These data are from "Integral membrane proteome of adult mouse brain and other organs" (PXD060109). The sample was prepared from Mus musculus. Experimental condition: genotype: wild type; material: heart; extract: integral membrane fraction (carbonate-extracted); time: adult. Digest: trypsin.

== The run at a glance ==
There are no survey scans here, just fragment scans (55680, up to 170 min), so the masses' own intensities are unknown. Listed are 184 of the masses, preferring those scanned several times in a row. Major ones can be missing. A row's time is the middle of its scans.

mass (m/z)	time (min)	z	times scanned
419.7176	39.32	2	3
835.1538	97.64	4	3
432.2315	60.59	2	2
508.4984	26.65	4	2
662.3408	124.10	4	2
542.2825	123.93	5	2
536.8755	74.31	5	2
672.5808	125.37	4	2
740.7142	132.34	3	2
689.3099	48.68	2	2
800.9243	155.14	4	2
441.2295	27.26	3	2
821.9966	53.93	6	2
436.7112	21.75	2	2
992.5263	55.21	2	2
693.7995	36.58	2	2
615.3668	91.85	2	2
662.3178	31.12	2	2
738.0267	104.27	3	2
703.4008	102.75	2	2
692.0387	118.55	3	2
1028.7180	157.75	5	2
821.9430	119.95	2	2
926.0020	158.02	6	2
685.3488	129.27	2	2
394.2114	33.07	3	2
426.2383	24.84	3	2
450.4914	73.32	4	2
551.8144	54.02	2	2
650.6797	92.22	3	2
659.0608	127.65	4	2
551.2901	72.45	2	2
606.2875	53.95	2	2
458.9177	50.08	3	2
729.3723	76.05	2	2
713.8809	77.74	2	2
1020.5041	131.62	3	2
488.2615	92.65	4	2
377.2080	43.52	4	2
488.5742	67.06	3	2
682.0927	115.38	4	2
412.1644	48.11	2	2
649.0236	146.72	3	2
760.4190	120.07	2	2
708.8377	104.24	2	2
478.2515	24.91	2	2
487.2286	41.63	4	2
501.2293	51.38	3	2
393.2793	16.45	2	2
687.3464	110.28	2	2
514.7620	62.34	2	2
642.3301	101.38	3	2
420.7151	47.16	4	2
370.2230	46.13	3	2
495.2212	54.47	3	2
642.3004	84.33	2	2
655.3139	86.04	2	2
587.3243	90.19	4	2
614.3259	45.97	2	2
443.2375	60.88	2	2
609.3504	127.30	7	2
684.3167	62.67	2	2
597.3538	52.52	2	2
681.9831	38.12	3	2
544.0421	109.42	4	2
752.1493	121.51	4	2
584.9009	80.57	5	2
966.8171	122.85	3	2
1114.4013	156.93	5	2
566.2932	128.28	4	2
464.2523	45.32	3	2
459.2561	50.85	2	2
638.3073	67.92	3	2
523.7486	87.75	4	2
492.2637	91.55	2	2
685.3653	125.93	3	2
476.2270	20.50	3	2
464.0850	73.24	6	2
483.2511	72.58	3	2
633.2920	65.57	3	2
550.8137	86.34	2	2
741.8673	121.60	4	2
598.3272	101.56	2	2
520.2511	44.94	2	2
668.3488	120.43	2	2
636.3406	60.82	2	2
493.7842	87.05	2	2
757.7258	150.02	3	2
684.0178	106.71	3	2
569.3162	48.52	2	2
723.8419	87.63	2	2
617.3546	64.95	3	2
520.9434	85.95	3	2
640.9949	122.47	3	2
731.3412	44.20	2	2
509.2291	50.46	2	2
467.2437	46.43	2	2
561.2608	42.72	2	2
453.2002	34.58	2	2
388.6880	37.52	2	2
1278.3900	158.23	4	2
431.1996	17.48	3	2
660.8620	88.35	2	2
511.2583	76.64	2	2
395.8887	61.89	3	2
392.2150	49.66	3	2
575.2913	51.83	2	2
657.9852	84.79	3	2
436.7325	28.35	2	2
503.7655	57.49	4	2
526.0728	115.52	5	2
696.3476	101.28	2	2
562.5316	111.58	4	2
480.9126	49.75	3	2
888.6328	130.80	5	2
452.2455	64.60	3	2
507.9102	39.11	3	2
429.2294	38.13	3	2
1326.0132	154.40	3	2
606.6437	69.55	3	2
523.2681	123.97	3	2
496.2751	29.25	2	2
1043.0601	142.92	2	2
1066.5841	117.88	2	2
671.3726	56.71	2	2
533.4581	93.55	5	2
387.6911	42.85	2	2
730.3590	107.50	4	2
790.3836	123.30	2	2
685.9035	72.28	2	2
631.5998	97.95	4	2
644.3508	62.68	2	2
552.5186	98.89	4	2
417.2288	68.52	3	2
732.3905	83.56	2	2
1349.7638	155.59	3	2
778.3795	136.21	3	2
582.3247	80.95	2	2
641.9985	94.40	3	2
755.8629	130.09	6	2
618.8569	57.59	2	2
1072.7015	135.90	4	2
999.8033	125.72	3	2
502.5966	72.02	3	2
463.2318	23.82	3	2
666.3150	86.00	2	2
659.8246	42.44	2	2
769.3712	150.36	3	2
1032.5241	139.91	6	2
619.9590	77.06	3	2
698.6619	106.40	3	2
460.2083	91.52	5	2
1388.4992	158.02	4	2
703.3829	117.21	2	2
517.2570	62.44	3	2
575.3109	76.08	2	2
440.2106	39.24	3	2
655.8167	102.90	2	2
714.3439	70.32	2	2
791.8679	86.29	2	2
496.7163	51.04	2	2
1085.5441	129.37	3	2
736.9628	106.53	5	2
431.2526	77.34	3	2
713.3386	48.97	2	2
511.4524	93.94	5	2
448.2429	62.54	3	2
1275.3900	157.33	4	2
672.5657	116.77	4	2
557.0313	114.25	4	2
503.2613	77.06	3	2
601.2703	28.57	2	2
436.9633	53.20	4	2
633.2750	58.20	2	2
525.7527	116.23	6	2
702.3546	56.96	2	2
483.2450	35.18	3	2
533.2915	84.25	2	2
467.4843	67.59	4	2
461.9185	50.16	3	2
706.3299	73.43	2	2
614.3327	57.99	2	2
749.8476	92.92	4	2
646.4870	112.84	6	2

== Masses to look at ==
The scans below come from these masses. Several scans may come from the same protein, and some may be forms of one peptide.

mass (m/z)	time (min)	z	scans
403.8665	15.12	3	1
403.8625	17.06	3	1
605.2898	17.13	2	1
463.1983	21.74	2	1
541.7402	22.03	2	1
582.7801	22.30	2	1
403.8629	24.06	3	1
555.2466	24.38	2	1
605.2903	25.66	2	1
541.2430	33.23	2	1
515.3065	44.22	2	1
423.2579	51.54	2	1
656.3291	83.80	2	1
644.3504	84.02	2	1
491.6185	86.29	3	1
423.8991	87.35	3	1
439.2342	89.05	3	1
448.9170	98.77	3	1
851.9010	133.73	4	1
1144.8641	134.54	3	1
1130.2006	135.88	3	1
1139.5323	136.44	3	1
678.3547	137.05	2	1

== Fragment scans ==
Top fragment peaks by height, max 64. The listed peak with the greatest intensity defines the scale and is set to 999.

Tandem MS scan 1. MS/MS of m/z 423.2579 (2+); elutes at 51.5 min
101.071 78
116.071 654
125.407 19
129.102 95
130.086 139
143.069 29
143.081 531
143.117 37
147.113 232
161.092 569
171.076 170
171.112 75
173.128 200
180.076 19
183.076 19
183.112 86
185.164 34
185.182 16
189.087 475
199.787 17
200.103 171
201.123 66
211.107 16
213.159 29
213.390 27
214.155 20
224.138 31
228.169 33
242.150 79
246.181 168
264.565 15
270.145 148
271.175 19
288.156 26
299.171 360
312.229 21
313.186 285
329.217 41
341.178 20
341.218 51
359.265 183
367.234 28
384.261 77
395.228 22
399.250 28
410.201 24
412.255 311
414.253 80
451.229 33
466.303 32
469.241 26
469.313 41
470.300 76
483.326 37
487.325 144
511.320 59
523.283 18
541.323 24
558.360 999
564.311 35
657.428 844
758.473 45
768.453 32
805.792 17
Peptide candidates: {"STVAQLVK": 0.99}
Identified fragments: immonium Q (101.071) | y1-H2O+ (129.102) | y1-NH3+ (130.086) | int(VA-CO) (143.117) | y1+ (147.113) | a2+ (161.092) | b2-H2O+ (171.076) | int(VA) (171.112) | int(TV-CO) (173.128) | int(TV-H2O) (183.112) | int(LV-CO) (185.164) | b2+ (189.087) | int(AQ) (200.103) | int(TV) (201.123) | int(LV) (213.159) | int(QL-CO) (214.155) | y2-H2O+ (228.169) | int(QL) (242.150) | y2+ (246.181) | b3-H2O+ (270.145) | b3+ (288.156) | int(VAQ) (299.171) | int(AQL) (313.186) | y6++ (329.217) | b4-H2O+ (341.178) | int(QLV) (341.218) | y3+ (359.265) | int(VAQL) (412.255) | parent-H2O++ (414.253) | b5-H2O+ (469.241) | y4-H2O+ (469.313) | y4-NH3+ (470.300) | y4+ (487.325) | y5+ (558.360) | y6+ (657.428) | y7+ (758.473)

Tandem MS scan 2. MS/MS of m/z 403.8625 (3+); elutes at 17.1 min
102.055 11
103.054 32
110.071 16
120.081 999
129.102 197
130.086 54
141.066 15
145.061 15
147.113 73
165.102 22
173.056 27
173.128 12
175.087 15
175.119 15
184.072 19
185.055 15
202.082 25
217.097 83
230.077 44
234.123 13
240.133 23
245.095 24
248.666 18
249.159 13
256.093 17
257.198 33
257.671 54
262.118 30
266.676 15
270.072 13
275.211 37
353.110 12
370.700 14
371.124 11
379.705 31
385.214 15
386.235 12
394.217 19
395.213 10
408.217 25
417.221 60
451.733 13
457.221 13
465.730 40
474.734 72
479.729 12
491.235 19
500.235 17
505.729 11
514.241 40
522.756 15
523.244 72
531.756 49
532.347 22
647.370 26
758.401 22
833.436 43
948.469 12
Peptide candidates: {"FNDGT[Formyl]DEKKK": 0.90}
Identified fragments: immonium E (102.055) | immonium F (120.081) | y1-H2O+ (129.102) | y1-NH3+ (130.086) | int(DG-CO) (145.061) | y1+ (147.113) | int(DG) (173.056) | int(ND-CO) (202.082) | int(ND) (230.077) | a2+ (234.123) | y2-H2O+ (257.198) | y4-H2O++ (257.671) | b2+ (262.118) | y4++ (266.676) | y2+ (275.211) | y6-H2O++ (379.705) | y7-H2O++ (408.217) | y7++ (417.221) | y8-H2O++ (465.730) | y8++ (474.734) | y9-H2O++ (522.756) | y9-NH3++ (523.244) | y9++ (531.756) | y4+ (532.347) | y5+ (647.370) | y6-H2O+ (758.401) | y7+ (833.436) | y8+ (948.469)

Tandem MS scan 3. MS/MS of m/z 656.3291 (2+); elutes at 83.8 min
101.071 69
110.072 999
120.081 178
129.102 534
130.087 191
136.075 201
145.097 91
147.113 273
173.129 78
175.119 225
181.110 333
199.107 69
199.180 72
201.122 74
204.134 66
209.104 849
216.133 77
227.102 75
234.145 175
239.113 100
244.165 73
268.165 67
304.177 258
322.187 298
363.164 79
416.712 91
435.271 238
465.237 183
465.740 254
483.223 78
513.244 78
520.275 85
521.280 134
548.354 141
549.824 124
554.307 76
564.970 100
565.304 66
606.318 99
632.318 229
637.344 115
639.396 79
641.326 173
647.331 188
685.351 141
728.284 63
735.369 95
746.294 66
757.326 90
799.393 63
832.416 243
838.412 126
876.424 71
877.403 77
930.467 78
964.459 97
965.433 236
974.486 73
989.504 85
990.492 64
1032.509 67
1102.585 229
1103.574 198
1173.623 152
Peptide candidates: {"HALIIYDDLSK with an aluminium ion in place of three protons (+23.958 Da) (unlocalised)": 0.90}
Identified fragments: immonium H (110.072) | y1-H2O+ (129.102) | y1-NH3+ (130.087) | immonium Y (136.075) | y1+ (147.113) | int(LS-CO) (173.129) | a2+ (181.110) | int(LS) (201.122) | b2+ (209.104) | y2-H2O+ (216.133) | y2+ (234.145) | b3-H2O+ (304.177) | b3+ (322.187) | b4+ (435.271) | b8++ (483.223) | b5+ (548.354) | parent-H2O++ (647.331) | y6-H2O+ (746.294) | y7+ (877.403) | b8+ (965.433) | y8+ (990.492) | y9+ (1103.574)

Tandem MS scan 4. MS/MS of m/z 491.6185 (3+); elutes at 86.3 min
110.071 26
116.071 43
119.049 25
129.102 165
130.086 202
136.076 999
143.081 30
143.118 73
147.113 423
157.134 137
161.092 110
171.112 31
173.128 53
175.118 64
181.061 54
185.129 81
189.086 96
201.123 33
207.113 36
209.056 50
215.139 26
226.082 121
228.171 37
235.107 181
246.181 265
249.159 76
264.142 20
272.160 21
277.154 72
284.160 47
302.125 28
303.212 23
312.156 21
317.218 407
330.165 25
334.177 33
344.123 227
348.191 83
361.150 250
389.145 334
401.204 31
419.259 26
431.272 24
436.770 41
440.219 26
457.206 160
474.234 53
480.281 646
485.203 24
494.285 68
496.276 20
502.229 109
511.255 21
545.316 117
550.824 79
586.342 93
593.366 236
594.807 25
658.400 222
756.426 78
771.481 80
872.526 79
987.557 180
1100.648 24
Peptide candidates: {"TSIAIDTIINQKR": 0.99}
Identified fragments: a2+ (161.092) | y1+ (175.118) | b2+ (189.086) | b3-H2O+ (284.160) | y2+ (303.212) | y3+ (431.272) | y7++ (436.770) | y8++ (494.285) | y4+ (545.316) | y9++ (550.824) | y10++ (586.342) | y5+ (658.400) | y6+ (771.481) | y7+ (872.526) | y8+ (987.557) | y9+ (1100.648)

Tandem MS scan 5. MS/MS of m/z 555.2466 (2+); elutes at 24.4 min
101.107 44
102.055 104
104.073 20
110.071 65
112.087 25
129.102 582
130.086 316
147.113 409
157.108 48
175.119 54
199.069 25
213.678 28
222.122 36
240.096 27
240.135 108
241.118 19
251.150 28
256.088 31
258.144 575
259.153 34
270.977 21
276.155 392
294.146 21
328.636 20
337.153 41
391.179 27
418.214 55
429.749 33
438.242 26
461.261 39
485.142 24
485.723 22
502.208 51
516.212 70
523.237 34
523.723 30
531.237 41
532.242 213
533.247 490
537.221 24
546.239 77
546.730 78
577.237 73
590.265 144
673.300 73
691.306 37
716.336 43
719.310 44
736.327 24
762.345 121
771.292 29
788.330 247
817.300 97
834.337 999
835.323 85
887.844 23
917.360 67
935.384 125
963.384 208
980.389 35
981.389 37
Peptide candidates: {"RFNDGT[Formyl]DEK": 0.90}
Identified fragments: immonium K (101.107) | immonium E (102.055) | immonium R-NH3 (112.087) | y1-H2O+ (129.102) | y1-NH3+ (130.086) | y1+ (147.113) | y2-H2O+ (258.144) | y2+ (276.155) | y3+ (391.179) | b3+ (418.214) | y4-H2O+ (502.208) | b4-NH3+ (516.212) | b4+ (533.247) | parent-H2O++ (546.239) | parent-NH3++ (546.730) | y5+ (577.237) | b5+ (590.265) | b6+ (719.310) | b7-NH3+ (817.300) | b7+ (834.337) | y8-H2O+ (935.384) | b8+ (963.384)

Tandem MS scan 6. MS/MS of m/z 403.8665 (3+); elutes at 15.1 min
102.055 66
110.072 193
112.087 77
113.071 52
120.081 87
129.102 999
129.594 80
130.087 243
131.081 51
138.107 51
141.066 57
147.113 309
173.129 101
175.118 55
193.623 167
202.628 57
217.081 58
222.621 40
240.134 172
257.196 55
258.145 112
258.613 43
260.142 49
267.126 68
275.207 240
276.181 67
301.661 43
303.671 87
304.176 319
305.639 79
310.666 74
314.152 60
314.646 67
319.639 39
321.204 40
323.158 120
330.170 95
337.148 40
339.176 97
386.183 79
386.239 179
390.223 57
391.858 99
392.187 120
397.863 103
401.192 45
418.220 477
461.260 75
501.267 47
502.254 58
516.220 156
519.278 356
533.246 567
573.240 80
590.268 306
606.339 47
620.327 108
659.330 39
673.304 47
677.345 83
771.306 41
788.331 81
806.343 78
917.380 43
Relative to scan 5, the neutral mass is about 100.10 Da heavier. The peaks in common include that scan's b3+, b4+, b5+ and y1+. Shifted by that mass: that scan's y5+ to 677.345 (y6+ here).
Peptide candidates: {"RFNDGTDEKK": 0.99}
Identified fragments: immonium E (102.055) | immonium R-NH3 (112.087) | immonium F (120.081) | y1-H2O+ (129.102) | y2-NH3++ (129.594) | y1-NH3+ (130.087) | y2++ (138.107) | y1+ (147.113) | y3-H2O++ (193.623) | y3++ (202.628) | int(TD) (217.081) | int(EK-H2O) (240.134) | y2-H2O+ (257.196) | int(EK) (258.145) | b4-NH3++ (258.613) | y4++ (260.142) | b4++ (267.126) | y2+ (275.207) | a2+ (276.181) | y5-H2O++ (301.661) | b2+ (304.176) | y5++ (310.666) | y6-H2O++ (330.170) | y6++ (339.176) | y3-H2O+ (386.239) | a3+ (390.223) | parent-H2O+++ (397.863) | b3-NH3+ (401.192) | b3+ (418.220) | y4-H2O+ (501.267) | y4-NH3+ (502.254) | b4-NH3+ (516.220) | y4+ (519.278) | b4+ (533.246) | b5-NH3+ (573.240) | b5+ (590.268) | y5+ (620.327) | y6-H2O+ (659.330) | b6-H2O+ (673.304) | y6+ (677.345) | b7-H2O+ (788.331) | b7+ (806.343) | b8-H2O+ (917.380)

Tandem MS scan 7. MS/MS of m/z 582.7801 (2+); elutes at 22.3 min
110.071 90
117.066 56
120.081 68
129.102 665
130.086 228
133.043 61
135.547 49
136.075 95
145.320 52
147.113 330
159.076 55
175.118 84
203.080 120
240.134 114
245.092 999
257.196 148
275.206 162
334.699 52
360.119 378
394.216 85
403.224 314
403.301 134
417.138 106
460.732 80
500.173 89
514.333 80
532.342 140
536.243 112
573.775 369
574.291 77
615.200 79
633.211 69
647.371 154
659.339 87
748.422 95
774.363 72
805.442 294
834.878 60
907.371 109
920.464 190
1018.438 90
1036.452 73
Compared with scan 2, this peptide measures about 45.02 Da lighter. Recurring here: scan 2's y1+, y2+, y4+ and y5+.
Peptide candidates: {"FN[Ammonia-loss]DGTDEKKK": 0.75, "none of these": 0.25}
Identified fragments: immonium F (120.081) | y1-H2O+ (129.102) | y1-NH3+ (130.086) | y1+ (147.113) | int(GT) (159.076) | b2+ (245.092) | y2-H2O+ (257.196) | y2+ (275.206) | b3+ (360.119) | y7-H2O++ (394.216) | y7++ (403.224) | y3+ (403.301) | b4+ (417.138) | y8++ (460.732) | b5-H2O+ (500.173) | y4-H2O+ (514.333) | y4+ (532.342) | parent-H2O++ (573.775) | b6-H2O+ (615.200) | b6+ (633.211) | y5+ (647.371) | y6+ (748.422) | y7+ (805.442) | y8+ (920.464) | b9+ (1018.438)

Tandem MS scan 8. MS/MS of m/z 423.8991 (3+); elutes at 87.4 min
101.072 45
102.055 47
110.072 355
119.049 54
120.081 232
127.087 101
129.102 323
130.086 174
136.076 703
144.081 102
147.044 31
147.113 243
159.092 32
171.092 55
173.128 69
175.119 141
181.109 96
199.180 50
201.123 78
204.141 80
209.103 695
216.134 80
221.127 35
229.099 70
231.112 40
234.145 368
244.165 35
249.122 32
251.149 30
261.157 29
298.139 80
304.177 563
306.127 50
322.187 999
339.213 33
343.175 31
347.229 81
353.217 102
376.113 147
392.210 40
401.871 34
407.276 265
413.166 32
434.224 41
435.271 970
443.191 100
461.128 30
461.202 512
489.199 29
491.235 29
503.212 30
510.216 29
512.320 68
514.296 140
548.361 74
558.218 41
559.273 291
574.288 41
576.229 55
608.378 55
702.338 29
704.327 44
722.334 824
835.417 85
Peptide candidates: {"HALIIYD[Dehydrated]DLSK": 0.45, "HALIIYDD[Dehydrated]LSK": 0.45}
The fragments leave the site open.
Identified fragments (first sequence): immonium H (110.072) | y1-H2O+ (129.102) | y1-NH3+ (130.086) | immonium Y (136.076) | y1+ (147.113) | int(LS-CO) (173.128) | a2+ (181.109) | int(LS) (201.123) | b2+ (209.103) | y2-H2O+ (216.134) | y2+ (234.145) | b3-H2O+ (304.177) | b3+ (322.187) | y3+ (347.229) | int(YD[Dehydrated]D) (376.113) | a4+ (407.276) | int(D[Dehydrated]DLS) (413.166) | b4+ (435.271) | int(IYD[Dehydrated]D) (489.199) | b5+ (548.361) | y5+ (559.273) | y6-H2O+ (704.327) | y6+ (722.334) | y7+ (835.417)

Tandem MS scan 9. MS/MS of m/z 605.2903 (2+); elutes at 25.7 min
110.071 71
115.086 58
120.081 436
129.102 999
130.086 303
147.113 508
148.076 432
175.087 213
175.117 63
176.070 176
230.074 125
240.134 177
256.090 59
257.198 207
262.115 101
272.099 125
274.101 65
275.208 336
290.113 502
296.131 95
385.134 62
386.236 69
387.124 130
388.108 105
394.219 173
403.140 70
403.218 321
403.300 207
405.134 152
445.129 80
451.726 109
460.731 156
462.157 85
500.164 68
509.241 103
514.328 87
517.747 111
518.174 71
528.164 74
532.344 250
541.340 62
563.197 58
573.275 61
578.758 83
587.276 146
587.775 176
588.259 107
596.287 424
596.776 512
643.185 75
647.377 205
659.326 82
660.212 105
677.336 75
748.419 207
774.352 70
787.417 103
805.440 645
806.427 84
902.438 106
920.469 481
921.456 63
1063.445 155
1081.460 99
The same neutral mass as scan 2, in a different charge state, but 9 min later. A modification may sit on another residue here, which would move the fragments between the two sites. Recurring here: that scan's y1+, y2+, y4+ and y5+.
Peptide candidates: {"[Formyl]-FNDGTDEKKK": 0.85, "none of these": 0.15}
Identified fragments: immonium F (120.081) | y1-H2O+ (129.102) | y1-NH3+ (130.086) | y1+ (147.113) | a1+ (148.076) | b1+ (176.070) | int(DGT-H2O) (256.090) | y2-H2O+ (257.198) | a2+ (262.115) | b2-H2O+ (272.099) | int(DGT) (274.101) | y2+ (275.208) | b2+ (290.113) | int(EKK) (386.236) | b3-H2O+ (387.124) | b3-NH3+ (388.108) | y7-H2O++ (394.219) | y7++ (403.218) | y3+ (403.300) | b3+ (405.134) | b4-NH3+ (445.129) | y8-H2O++ (451.726) | y8++ (460.731) | b4+ (462.157) | y9-NH3++ (509.241) | y4-H2O+ (514.328) | y4+ (532.344) | parent-H2O++ (596.287) | parent-NH3++ (596.776) | y5+ (647.377) | y6+ (748.419) | y7-H2O+ (787.417) | y7+ (805.440) | y8+ (920.469)

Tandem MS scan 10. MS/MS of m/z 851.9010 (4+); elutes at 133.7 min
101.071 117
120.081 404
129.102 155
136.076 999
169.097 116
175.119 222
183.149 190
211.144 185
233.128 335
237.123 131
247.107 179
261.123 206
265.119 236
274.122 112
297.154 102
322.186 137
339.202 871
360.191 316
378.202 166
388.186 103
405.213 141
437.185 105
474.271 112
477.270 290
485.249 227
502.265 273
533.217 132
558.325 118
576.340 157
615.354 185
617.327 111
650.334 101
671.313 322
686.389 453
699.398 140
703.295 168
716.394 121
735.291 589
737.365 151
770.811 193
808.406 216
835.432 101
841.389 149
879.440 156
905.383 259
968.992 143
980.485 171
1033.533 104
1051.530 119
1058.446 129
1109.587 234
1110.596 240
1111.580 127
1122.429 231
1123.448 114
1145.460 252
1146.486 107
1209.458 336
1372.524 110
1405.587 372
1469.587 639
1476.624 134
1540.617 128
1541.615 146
Peptide candidates: {"YTIVVSATASDAAPLQYLAPYSGC[Carbamidomethyl]SM[Oxidation]GEYFR": 0.99}
Identified fragments: immonium Q (101.071) | immonium F (120.081) | immonium Y (136.076) | int(AP) (169.097) | y1+ (175.119) | int(PL-CO) (183.149) | int(PL) (211.144) | int(PY-CO) (233.128) | a2+ (237.123) | b2-H2O+ (247.107) | int(PY) (261.123) | b2+ (265.119) | y2+ (322.186) | int(PLQ) (339.202) | b3-H2O+ (360.191) | b3+ (378.202) | int(LQY) (405.213) | b4+ (477.270) | y3+ (485.249) | int(PLQY) (502.265) | y8++ (533.217) | b5-H2O+ (558.325) | b5+ (576.340) | y5+ (671.313) | int(PLQYLA) (686.389) | y12-CH4SO++ (703.295) | b7-H2O+ (716.394) | y12++ (735.291) | y13++ (770.811) | y7+ (905.383) | y9+ (1122.429) | y10-CH4SO+ (1145.460) | y10+ (1209.458) | y11+ (1372.524) | y12-CH4SO+ (1405.587) | y12+ (1469.587) | y13-CH4SO+ (1476.624) | y13+ (1540.617) | y13+ isotope (1541.615)

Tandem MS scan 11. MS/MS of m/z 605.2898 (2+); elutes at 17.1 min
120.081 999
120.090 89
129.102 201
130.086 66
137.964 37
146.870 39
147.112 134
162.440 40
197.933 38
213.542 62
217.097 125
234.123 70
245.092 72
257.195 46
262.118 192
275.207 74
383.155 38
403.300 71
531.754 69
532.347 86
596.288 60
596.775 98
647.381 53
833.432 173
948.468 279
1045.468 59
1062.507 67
Same neutral mass as scan 2, at another charge and at about the same time. The peaks in common include that scan's b2+, y1+, y2+, y4+, y5+, y7+, y8+ and y9++.
Peptide candidates: {"FNDGT[Formyl]DEKKK": 0.85, "none of these": 0.15}
Identified fragments: immonium F (120.081) | y1-H2O+ (129.102) | y1-NH3+ (130.086) | y1+ (147.112) | a2+ (234.123) | b2-NH3+ (245.092) | y2-H2O+ (257.195) | b2+ (262.118) | y2+ (275.207) | y3+ (403.300) | y9++ (531.754) | y4+ (532.347) | parent-H2O++ (596.288) | parent-NH3++ (596.775) | y5+ (647.381) | y7+ (833.432) | y8+ (948.468) | b9-H2O+ (1045.468) | y9+ (1062.507)

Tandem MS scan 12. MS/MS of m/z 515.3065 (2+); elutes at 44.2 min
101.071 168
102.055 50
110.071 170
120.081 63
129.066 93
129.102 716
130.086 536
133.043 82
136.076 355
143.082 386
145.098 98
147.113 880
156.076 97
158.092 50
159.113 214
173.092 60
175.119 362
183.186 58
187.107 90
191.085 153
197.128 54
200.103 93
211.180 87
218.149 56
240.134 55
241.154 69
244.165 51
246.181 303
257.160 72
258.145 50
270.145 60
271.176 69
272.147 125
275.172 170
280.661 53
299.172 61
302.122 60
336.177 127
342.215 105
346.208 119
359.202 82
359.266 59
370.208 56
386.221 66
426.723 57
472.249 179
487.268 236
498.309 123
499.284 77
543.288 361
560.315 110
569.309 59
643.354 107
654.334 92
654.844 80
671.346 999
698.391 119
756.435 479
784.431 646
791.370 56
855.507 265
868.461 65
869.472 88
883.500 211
Against scan 1, the neutral mass is about 184.10 Da heavier. Recurring here: scan 1's y1+, y2+ and y3+. Moved by the same mass: scan 1's b3+ to 472.249 (b4+ here).
Peptide candidates: {"RS[Formyl]TVAQLVK": 0.50, "RST[Formyl]VAQLVK": 0.30, "[Formyl]-RSTVAQLVK": 0.05}
The fragments leave the site open.
Identified fragments (first sequence): immonium Q (101.071) | y1-H2O+ (129.102) | y1-NH3+ (130.086) | y1+ (147.113) | int(AQ) (200.103) | y4++ (244.165) | y2+ (246.181) | b5++ (272.147) | int(VAQ) (299.172) | b6++ (336.177) | y3+ (359.266) | b4+ (472.249) | b5+ (543.288) | a6+ (643.354) | b6+ (671.346) | a7+ (756.435) | b7+ (784.431) | a8+ (855.507) | b8+ (883.500)

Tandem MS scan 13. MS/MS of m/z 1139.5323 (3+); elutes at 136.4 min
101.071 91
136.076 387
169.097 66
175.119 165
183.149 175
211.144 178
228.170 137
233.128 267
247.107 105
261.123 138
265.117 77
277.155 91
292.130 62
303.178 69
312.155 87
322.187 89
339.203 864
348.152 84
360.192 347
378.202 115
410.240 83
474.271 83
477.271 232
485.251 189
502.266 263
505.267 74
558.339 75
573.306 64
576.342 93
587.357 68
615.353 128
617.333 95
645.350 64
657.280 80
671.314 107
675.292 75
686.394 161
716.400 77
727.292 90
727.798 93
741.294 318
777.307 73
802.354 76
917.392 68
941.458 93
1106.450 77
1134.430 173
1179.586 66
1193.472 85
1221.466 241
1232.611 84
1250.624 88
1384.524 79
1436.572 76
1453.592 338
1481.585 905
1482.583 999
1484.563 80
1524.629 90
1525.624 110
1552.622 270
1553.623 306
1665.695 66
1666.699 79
Relative to scan 10, this peptide measures about 12.00 Da heavier. The peaks in common include that scan's b2+, b3+, b4+, b5+, y1+, y2+, y3+ and y5+. Moved by the same mass, divided by the ion's charge: that scan's y9+ to 1134.430, y10+ to 1221.466, y11+ to 1384.524, y12+ to 1481.585, y12++ to 741.294.
Peptide candidates: {"YTIVVSATASDAAPLQYLAPYSGC[Carbamidomethyl]S[Formyl]MGEYFR": 0.90}
Identified fragments: immonium Q (101.071) | immonium Y (136.076) | int(AP) (169.097) | y1+ (175.119) | int(PL-CO) (183.149) | int(PL) (211.144) | int(PY-CO) (233.128) | b2-H2O+ (247.107) | int(PY) (261.123) | b2+ (265.117) | int(YL) (277.155) | int(QY) (292.130) | y2+ (322.187) | int(PLQ) (339.203) | int(PYS) (348.152) | b3-H2O+ (360.192) | b3+ (378.202) | int(APLQ) (410.240) | b4+ (477.271) | y3+ (485.251) | int(PLQY) (502.266) | b5+ (576.342) | int(PLQYL) (615.353) | y5+ (671.314) | b7-H2O+ (716.400) | y12++ (741.294) | y6+ (802.354) | y9+ (1134.430) | b12+ (1179.586) | y10+ (1221.466) | b13-H2O+ (1232.611) | b13+ (1250.624) | y11+ (1384.524) | y12+ (1481.585) | y12+ isotope (1482.583) | y13+ (1552.622) | y13+ isotope (1553.623) | y14+ (1665.695) | y14+ isotope (1666.699)

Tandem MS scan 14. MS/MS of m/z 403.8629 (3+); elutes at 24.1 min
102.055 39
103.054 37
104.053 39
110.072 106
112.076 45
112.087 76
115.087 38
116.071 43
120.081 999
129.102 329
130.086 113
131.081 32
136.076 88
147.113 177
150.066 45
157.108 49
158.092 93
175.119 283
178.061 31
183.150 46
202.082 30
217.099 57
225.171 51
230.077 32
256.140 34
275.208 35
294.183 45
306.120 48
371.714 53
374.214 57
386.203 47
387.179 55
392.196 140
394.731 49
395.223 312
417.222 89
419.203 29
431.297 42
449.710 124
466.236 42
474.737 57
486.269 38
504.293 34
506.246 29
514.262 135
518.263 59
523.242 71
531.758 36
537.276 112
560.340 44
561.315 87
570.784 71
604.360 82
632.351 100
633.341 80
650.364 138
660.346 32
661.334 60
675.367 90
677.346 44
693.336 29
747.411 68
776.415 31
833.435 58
The same precursor as scan 2, but 7 min later. A modification may sit on another residue here, which would move the fragments between the two sites. Recurring here: scan 2's y1+, y2+, y7+, y7++, y8++ and y9++.
Peptide candidates: {"FNDGTDEK[Formyl]KK": 0.85, "FNDGTDEKK[Formyl]K": 0.05}
The fragments leave the site open.
Identified fragments (first sequence): immonium E (102.055) | immonium F (120.081) | y1-H2O+ (129.102) | y1-NH3+ (130.086) | y1+ (147.113) | y2+ (275.208) | y7++ (417.222) | y3+ (431.297) | y8++ (474.737) | y9++ (531.758) | y4+ (560.340) | y5+ (675.367) | y6+ (776.415) | y7+ (833.435)

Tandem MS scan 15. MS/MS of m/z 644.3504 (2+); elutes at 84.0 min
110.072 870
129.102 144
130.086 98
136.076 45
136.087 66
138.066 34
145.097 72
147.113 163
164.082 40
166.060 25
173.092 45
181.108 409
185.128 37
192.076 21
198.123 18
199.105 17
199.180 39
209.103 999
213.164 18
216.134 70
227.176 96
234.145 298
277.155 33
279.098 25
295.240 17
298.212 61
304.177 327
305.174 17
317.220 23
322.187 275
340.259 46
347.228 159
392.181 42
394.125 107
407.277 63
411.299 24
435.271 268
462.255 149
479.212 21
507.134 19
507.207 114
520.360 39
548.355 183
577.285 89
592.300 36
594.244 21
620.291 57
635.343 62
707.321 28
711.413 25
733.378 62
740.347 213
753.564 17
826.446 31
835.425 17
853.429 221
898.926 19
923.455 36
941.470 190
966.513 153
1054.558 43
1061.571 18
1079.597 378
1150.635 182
Against scan 3, this peptide measures about 23.96 Da lighter. Recurring here: scan 3's b2+, b3+, b4+, b5+, y1+ and y2+. Moved by the same mass: that scan's b8+ to 941.470, y7+ to 853.429, y8+ to 966.513, y9+ to 1079.597.
Peptide candidates: {"HALIIYDDLSK": 0.99}
Identified fragments: immonium H (110.072) | y1-H2O+ (129.102) | y1-NH3+ (130.086) | immonium Y (136.076) | y1+ (147.113) | a2+ (181.108) | int(AL) (185.128) | int(LI-CO) (199.180) | b2+ (209.103) | y2-H2O+ (216.134) | int(LI) (227.176) | y2+ (234.145) | int(IY) (277.155) | int(YD) (279.098) | int(ALI) (298.212) | b3-H2O+ (304.177) | b3+ (322.187) | int(LII) (340.259) | y3+ (347.228) | int(IYD) (392.181) | int(YDD) (394.125) | a4+ (407.277) | int(ALII) (411.299) | b4+ (435.271) | y4+ (462.255) | int(IYDD) (507.207) | a5+ (520.360) | b5+ (548.355) | y5+ (577.285) | parent-H2O++ (635.343) | b6+ (711.413) | y6+ (740.347) | b7+ (826.446) | y7-H2O+ (835.425) | y7+ (853.429) | b8-H2O+ (923.455) | b8+ (941.470) | y8+ (966.513) | b9+ (1054.558) | y9+ (1079.597) | y10+ (1150.635)

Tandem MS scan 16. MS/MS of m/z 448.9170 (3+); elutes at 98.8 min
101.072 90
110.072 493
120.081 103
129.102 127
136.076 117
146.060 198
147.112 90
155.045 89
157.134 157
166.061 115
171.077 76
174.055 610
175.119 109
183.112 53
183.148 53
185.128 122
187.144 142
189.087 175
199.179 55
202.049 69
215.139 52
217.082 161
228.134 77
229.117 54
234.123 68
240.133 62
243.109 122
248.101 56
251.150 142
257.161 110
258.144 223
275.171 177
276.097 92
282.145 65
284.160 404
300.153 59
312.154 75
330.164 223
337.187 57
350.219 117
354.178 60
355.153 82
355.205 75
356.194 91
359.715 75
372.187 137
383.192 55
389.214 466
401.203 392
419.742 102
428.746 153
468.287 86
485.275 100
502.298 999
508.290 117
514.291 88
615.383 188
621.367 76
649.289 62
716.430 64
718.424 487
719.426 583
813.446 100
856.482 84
Peptide candidates: {"[Formyl]-TSIAIDTIINQK": 0.40, "TS[Formyl]IAIDTIINQK": 0.25, "T[Formyl]SIAIDTIINQK": 0.15, "none of these": 0.20}
The fragments leave the site open.
Identified fragments (first sequence): immonium Q (101.072) | y1-H2O+ (129.102) | y1+ (147.112) | a2+ (189.087) | b2+ (217.082) | y2-H2O+ (257.161) | y2-NH3+ (258.144) | y2+ (275.171) | int(AID) (300.153) | b3-H2O+ (312.154) | b3+ (330.164) | int(INQ) (356.194) | y3-NH3+ (372.187) | b4-H2O+ (383.192) | y3+ (389.214) | b4+ (401.203) | y4-NH3+ (485.275) | y4+ (502.298) | y9++ (508.290) | b5+ (514.291) | y5+ (615.383) | y6+ (716.430) | y7-H2O+ (813.446)

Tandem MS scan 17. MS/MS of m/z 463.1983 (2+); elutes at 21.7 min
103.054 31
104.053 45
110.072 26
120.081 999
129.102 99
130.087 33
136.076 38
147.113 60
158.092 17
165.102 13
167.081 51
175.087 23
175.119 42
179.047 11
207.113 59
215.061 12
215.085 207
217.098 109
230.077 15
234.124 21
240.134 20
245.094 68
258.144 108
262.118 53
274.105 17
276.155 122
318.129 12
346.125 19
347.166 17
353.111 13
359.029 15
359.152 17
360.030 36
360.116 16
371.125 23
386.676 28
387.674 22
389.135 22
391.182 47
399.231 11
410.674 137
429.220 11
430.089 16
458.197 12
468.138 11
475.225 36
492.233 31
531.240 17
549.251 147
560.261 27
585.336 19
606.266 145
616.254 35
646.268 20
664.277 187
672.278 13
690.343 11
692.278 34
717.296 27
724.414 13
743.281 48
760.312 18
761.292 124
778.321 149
Relative to scan 5, this peptide measures about 184.10 Da lighter. Shared peaks include scan 5's y1+, y2+ and y3+.
Peptide candidates: {"FNDGTDEK": 0.99}
Identified fragments: immonium F (120.081) | y1-H2O+ (129.102) | y1-NH3+ (130.087) | y1+ (147.113) | int(ND) (230.077) | a2+ (234.124) | b2-NH3+ (245.094) | y2-H2O+ (258.144) | b2+ (262.118) | int(DGT) (274.105) | y2+ (276.155) | int(TDE) (346.125) | b3-NH3+ (360.116) | y3+ (391.182) | y4+ (492.233) | y5-H2O+ (531.240) | y5+ (549.251) | y6-H2O+ (646.268) | y6+ (664.277) | y7-H2O+ (760.312) | y7-NH3+ (761.292) | y7+ (778.321)

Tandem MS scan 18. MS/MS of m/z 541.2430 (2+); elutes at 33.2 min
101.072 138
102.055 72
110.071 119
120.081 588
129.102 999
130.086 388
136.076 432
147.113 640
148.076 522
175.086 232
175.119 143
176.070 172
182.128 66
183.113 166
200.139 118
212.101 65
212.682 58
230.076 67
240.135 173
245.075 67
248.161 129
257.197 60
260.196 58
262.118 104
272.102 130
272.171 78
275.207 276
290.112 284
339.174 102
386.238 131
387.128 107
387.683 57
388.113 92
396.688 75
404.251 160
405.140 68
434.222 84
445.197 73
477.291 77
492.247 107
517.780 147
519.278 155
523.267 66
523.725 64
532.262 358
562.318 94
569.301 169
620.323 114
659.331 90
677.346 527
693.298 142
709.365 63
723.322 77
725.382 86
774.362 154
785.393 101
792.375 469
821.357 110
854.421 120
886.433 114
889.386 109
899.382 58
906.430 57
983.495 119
Against scan 11, this peptide measures about 128.09 Da lighter. Shared peaks include that scan's y1+ and y2+. Shifted by that mass: scan 11's y4+ to 404.251 (y3+ here), y5+ to 519.278 (y4+ here).
Peptide candidates: {"[Formyl]-FNDGTDEKK": 0.85, "none of these": 0.15}
Identified fragments: immonium E (102.055) | immonium F (120.081) | y1-H2O+ (129.102) | y1-NH3+ (130.086) | y1+ (147.113) | a1+ (148.076) | b1+ (176.070) | int(ND) (230.076) | int(DE) (245.075) | y2-H2O+ (257.197) | a2+ (262.118) | b2-H2O+ (272.102) | y2+ (275.207) | b2+ (290.112) | y6++ (339.174) | y3-H2O+ (386.238) | b3-H2O+ (387.128) | y7-H2O++ (387.683) | b3-NH3+ (388.113) | y7++ (396.688) | y3+ (404.251) | b3+ (405.140) | y8-NH3++ (445.197) | y4+ (519.278) | y5+ (620.323) | y6-H2O+ (659.331) | y6+ (677.346) | y7-H2O+ (774.362) | y7+ (792.375) | y8-NH3+ (889.386)

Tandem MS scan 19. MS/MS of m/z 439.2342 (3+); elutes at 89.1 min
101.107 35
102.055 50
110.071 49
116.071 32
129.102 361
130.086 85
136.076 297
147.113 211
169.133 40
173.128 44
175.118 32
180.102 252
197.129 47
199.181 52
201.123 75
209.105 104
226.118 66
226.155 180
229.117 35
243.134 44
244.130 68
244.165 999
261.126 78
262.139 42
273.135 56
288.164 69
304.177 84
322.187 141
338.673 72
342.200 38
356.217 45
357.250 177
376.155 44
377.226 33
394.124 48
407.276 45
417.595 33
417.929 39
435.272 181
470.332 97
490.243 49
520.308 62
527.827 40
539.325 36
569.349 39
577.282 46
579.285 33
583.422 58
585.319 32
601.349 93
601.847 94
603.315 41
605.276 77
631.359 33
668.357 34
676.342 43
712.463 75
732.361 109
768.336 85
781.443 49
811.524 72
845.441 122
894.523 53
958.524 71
Compared with scan 15, the neutral mass is about 27.99 Da heavier. Shared peaks include that scan's b2+, b3+, b4+ and y1+. Shifted by that mass: that scan's y2+ to 262.139, y4+ to 490.243, y5+ to 605.276, y6+ to 768.336.
Peptide candidates: {"HALIIYDDLS[Formyl]K": 0.90}
Identified fragments: immonium K (101.107) | immonium H (110.071) | y1-H2O+ (129.102) | y1-NH3+ (130.086) | immonium Y (136.076) | y1+ (147.113) | b2+ (209.105) | y2-H2O+ (244.130) | y2+ (262.139) | b3-H2O+ (304.177) | b3+ (322.187) | b6++ (356.217) | y6-NH3++ (376.155) | int(YDD) (394.124) | a4+ (407.276) | b4+ (435.272) | y4+ (490.243) | y5+ (605.276) | y6+ (768.336)

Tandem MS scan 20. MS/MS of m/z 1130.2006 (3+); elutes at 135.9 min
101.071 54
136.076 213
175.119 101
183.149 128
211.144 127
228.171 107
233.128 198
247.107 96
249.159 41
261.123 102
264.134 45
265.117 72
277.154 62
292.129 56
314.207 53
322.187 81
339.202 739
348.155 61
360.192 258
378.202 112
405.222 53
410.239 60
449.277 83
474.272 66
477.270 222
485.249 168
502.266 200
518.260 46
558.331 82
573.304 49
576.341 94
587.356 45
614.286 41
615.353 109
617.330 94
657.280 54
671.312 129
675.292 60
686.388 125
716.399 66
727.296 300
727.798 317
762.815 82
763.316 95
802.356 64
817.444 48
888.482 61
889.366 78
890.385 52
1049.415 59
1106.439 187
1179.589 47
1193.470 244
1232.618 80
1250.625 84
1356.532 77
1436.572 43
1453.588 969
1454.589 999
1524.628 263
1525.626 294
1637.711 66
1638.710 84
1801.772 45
Compared with scan 10, the neutral mass is about 15.99 Da lighter. Recurring here: that scan's b2+, b3+, b4+, b5+, y1+, y2+, y3+ and y5+. Moved by the same mass, divided by the ion's charge: scan 10's y9+ to 1106.439, y10+ to 1193.470, y11+ to 1356.532, y12+ to 1453.588, y12++ to 727.296.
Peptide candidates: {"YTIVVSATASDAAPLQYLAPYSGC[Carbamidomethyl]SMGEYFR": 0.99}
Identified fragments: immonium Q (101.071) | immonium Y (136.076) | y1+ (175.119) | int(PL-CO) (183.149) | int(PL) (211.144) | int(PY-CO) (233.128) | b2-H2O+ (247.107) | int(YL-CO) (249.159) | int(PY) (261.123) | int(QY-CO) (264.134) | b2+ (265.117) | int(YL) (277.154) | int(QY) (292.129) | int(TIV) (314.207) | y2+ (322.187) | int(PLQ) (339.202) | int(PYS) (348.155) | b3-H2O+ (360.192) | b3+ (378.202) | int(APLQ) (410.239) | a4+ (449.277) | b4+ (477.270) | y3+ (485.249) | int(PLQY) (502.266) | b5-H2O+ (558.331) | b5+ (576.341) | y4+ (614.286) | int(PLQYL) (615.353) | y5+ (671.312) | int(PLQYLA) (686.388) | b7-H2O+ (716.399) | y12++ (727.296) | y12++ isotope (727.798) | y13++ (762.815) | y13++ isotope (763.316) | y6+ (802.356) | b8-H2O+ (817.444) | b9-H2O+ (888.482) | y8+ (1049.415) | y9+ (1106.439) | b12+ (1179.589) | y10+ (1193.470) | b13-H2O+ (1232.618) | b13+ (1250.625) | y11+ (1356.532) | y12-NH3+ (1436.572) | y12+ (1453.588) | y12+ isotope (1454.589) | y13+ (1524.628) | y13+ isotope (1525.626) | y14+ (1637.711) | y14+ isotope (1638.710)

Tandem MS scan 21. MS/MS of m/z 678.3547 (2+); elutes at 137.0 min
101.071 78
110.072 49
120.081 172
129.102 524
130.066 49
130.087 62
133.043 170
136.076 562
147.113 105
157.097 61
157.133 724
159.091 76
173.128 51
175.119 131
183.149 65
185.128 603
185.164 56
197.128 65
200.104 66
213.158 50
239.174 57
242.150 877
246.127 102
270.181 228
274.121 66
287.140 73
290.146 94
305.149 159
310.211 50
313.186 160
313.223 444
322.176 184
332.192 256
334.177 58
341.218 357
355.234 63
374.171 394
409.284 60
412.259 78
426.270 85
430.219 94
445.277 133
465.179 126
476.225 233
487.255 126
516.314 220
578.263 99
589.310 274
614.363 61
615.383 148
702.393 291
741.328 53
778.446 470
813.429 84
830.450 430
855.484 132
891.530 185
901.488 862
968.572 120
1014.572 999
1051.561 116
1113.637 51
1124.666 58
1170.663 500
Peptide candidates: {"[Formyl]-LYC[Carbamidomethyl]IYVAIGQK": 0.85, "none of these": 0.15}
Identified fragments: immonium Q (101.071) | y1-H2O+ (129.102) | y1-NH3+ (130.087) | immonium C(cam) (133.043) | immonium Y (136.076) | y1+ (147.113) | int(AIG) (242.150) | b2-H2O+ (287.140) | b2+ (305.149) | y3+ (332.192) | int(YVA) (334.177) | int(VAIG) (341.218) | y4+ (445.277) | b3+ (465.179) | y5+ (516.314) | b4+ (578.263) | y6+ (615.383) | b5+ (741.328) | y7+ (778.446) | y8+ (891.530) | y9+ (1051.561)

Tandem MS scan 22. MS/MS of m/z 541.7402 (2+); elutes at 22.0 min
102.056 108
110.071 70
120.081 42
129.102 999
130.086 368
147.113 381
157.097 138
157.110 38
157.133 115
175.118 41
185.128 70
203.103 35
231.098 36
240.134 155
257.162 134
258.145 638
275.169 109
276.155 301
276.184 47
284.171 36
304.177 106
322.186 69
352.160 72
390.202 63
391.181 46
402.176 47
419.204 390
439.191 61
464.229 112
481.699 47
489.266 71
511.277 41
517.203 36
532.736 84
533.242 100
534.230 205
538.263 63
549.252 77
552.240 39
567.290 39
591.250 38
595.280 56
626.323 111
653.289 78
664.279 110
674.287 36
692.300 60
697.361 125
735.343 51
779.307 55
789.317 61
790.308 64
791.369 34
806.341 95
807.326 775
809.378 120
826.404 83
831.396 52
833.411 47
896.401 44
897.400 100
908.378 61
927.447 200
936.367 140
Compared with scan 5, this peptide measures about 27.01 Da lighter. Recurring here: scan 5's y1+, y2+ and y3+. Shifted by that mass: that scan's b6+ to 692.300, b7+ to 807.326, b8+ to 936.367.
Peptide candidates: {"RFN[Deamidated]DGTDEK": 0.99}
Identified fragments: immonium E (102.056) | immonium F (120.081) | y1-H2O+ (129.102) | y1-NH3+ (130.086) | y1+ (147.113) | y2-H2O+ (258.145) | y2+ (276.155) | a2+ (276.184) | b2+ (304.177) | y3+ (391.181) | b3-NH3+ (402.176) | b3+ (419.204) | b4-NH3+ (517.203) | parent-H2O++ (532.736) | parent-H2O++ isotope (533.242) | b4+ (534.230) | y5+ (549.252) | b5+ (591.250) | y6+ (664.279) | b6-H2O+ (674.287) | b6+ (692.300) | y7+ (779.307) | b7-H2O+ (789.317) | b7+ (807.326) | a8+ (908.378) | b8+ (936.367)

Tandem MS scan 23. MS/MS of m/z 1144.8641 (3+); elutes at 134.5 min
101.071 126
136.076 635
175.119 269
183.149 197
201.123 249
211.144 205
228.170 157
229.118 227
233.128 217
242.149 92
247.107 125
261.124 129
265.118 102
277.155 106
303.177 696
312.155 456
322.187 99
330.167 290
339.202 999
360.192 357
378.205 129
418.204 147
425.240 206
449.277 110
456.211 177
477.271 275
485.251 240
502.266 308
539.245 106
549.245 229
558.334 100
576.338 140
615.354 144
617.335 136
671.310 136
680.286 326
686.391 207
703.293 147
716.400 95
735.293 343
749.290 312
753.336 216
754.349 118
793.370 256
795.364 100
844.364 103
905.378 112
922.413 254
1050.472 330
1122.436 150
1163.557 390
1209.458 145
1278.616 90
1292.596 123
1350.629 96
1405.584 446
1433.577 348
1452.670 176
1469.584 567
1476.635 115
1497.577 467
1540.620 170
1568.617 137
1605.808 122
Peptide candidates: {"YTIVVSATAS[Formyl]DAAPLQYLAPYSGC[Carbamidomethyl]SM[Oxidation]GEYFR": 0.20, "YTIVVSAT[Formyl]ASDAAPLQYLAPYSGC[Carbamidomethyl]SM[Oxidation]GEYFR": 0.15, "none of these": 0.65}
The fragments leave the site open.
Identified fragments (first sequence): immonium Q (101.071) | immonium Y (136.076) | y1+ (175.119) | b2-H2O+ (247.107) | b2+ (265.118) | y2+ (322.187) | int(PLQ) (339.202) | b3-H2O+ (360.192) | b3+ (378.205) | a4+ (449.277) | b4+ (477.271) | y3+ (485.251) | int(PLQY) (502.266) | b5-H2O+ (558.334) | b5+ (576.338) | y5+ (671.310) | y12-CH4SO++ (703.293) | b7-H2O+ (716.400) | y12++ (735.293) | y6-CH4SO+ (754.349) | y7+ (905.378) | y9+ (1122.436) | y10+ (1209.458) | b13+ (1278.616) | y12-CH4SO+ (1405.584) | y12+ (1469.584) | y13+ (1540.620)

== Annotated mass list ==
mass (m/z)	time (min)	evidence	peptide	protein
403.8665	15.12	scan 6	RFNDGTDEKK	Atp5f1a
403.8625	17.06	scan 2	FNDGT[Formyl]DEKKK	Atp5f1a
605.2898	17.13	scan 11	FNDGT[Formyl]DEKKK	Atp5f1a
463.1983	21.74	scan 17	FNDGTDEK	Atp5f1a
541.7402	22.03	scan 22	RFN[Deamidated]DGTDEK	Atp5f1a
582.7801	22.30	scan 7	FN[Ammonia-loss]DGTDEKKK (uncertain)	Atp5f1a, if the peptide is right
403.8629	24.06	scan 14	FNDGTDEK[Formyl]KK (site uncertain)	Atp5f1a
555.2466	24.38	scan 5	RFNDGT[Formyl]DEK	Atp5f1a
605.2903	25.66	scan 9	[Formyl]-FNDGTDEKKK	Atp5f1a
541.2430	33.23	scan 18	[Formyl]-FNDGTDEKK	Atp5f1a
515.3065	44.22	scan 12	RS[Formyl]TVAQLVK (site uncertain)	Atp5f1a
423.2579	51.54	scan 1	STVAQLVK	Atp5f1a
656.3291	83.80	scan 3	HALIIYDDLSK with an aluminium ion in place of three protons (+23.958 Da) (unlocalised)	Atp5f1a
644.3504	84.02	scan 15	HALIIYDDLSK	Atp5f1a
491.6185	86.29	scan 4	TSIAIDTIINQKR	Atp5f1a
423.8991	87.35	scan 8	HALIIYD[Dehydrated]DLSK (site uncertain)	Atp5f1a
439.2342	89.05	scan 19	HALIIYDDLS[Formyl]K	Atp5f1a
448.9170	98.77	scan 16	[Formyl]-TSIAIDTIINQK (only a guess)	Atp5f1a, if the peptide is right
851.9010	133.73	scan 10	YTIVVSATASDAAPLQYLAPYSGC[Carbamidomethyl]SM[Oxidation]GEYFR	Atp5f1a
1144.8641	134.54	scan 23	YTIVVSATAS[Formyl]DAAPLQYLAPYSGC[Carbamidomethyl]SM[Oxidation]GEYFR (only a guess)	Atp5f1a, if the peptide is right
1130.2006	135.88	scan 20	YTIVVSATASDAAPLQYLAPYSGC[Carbamidomethyl]SMGEYFR	Atp5f1a
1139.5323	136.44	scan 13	YTIVVSATASDAAPLQYLAPYSGC[Carbamidomethyl]S[Formyl]MGEYFR	Atp5f1a
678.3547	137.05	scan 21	[Formyl]-LYC[Carbamidomethyl]IYVAIGQK	Atp5f1a

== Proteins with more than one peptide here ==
- Scans 1, 2, 3, 4, 5, 6, 8, 9, 10, 11, 12, 13, 14, 15, 17, 18, 19, 20, 21 and 22: 11 peptides of ATP synthase F(1) complex subunit alpha, mitochondrial (Atp5f1a, Q03265). These scans cover residues 219-261, 271-301 and 306-316 of its 553 residues. Scans 7, 16 and 23 may belong here too.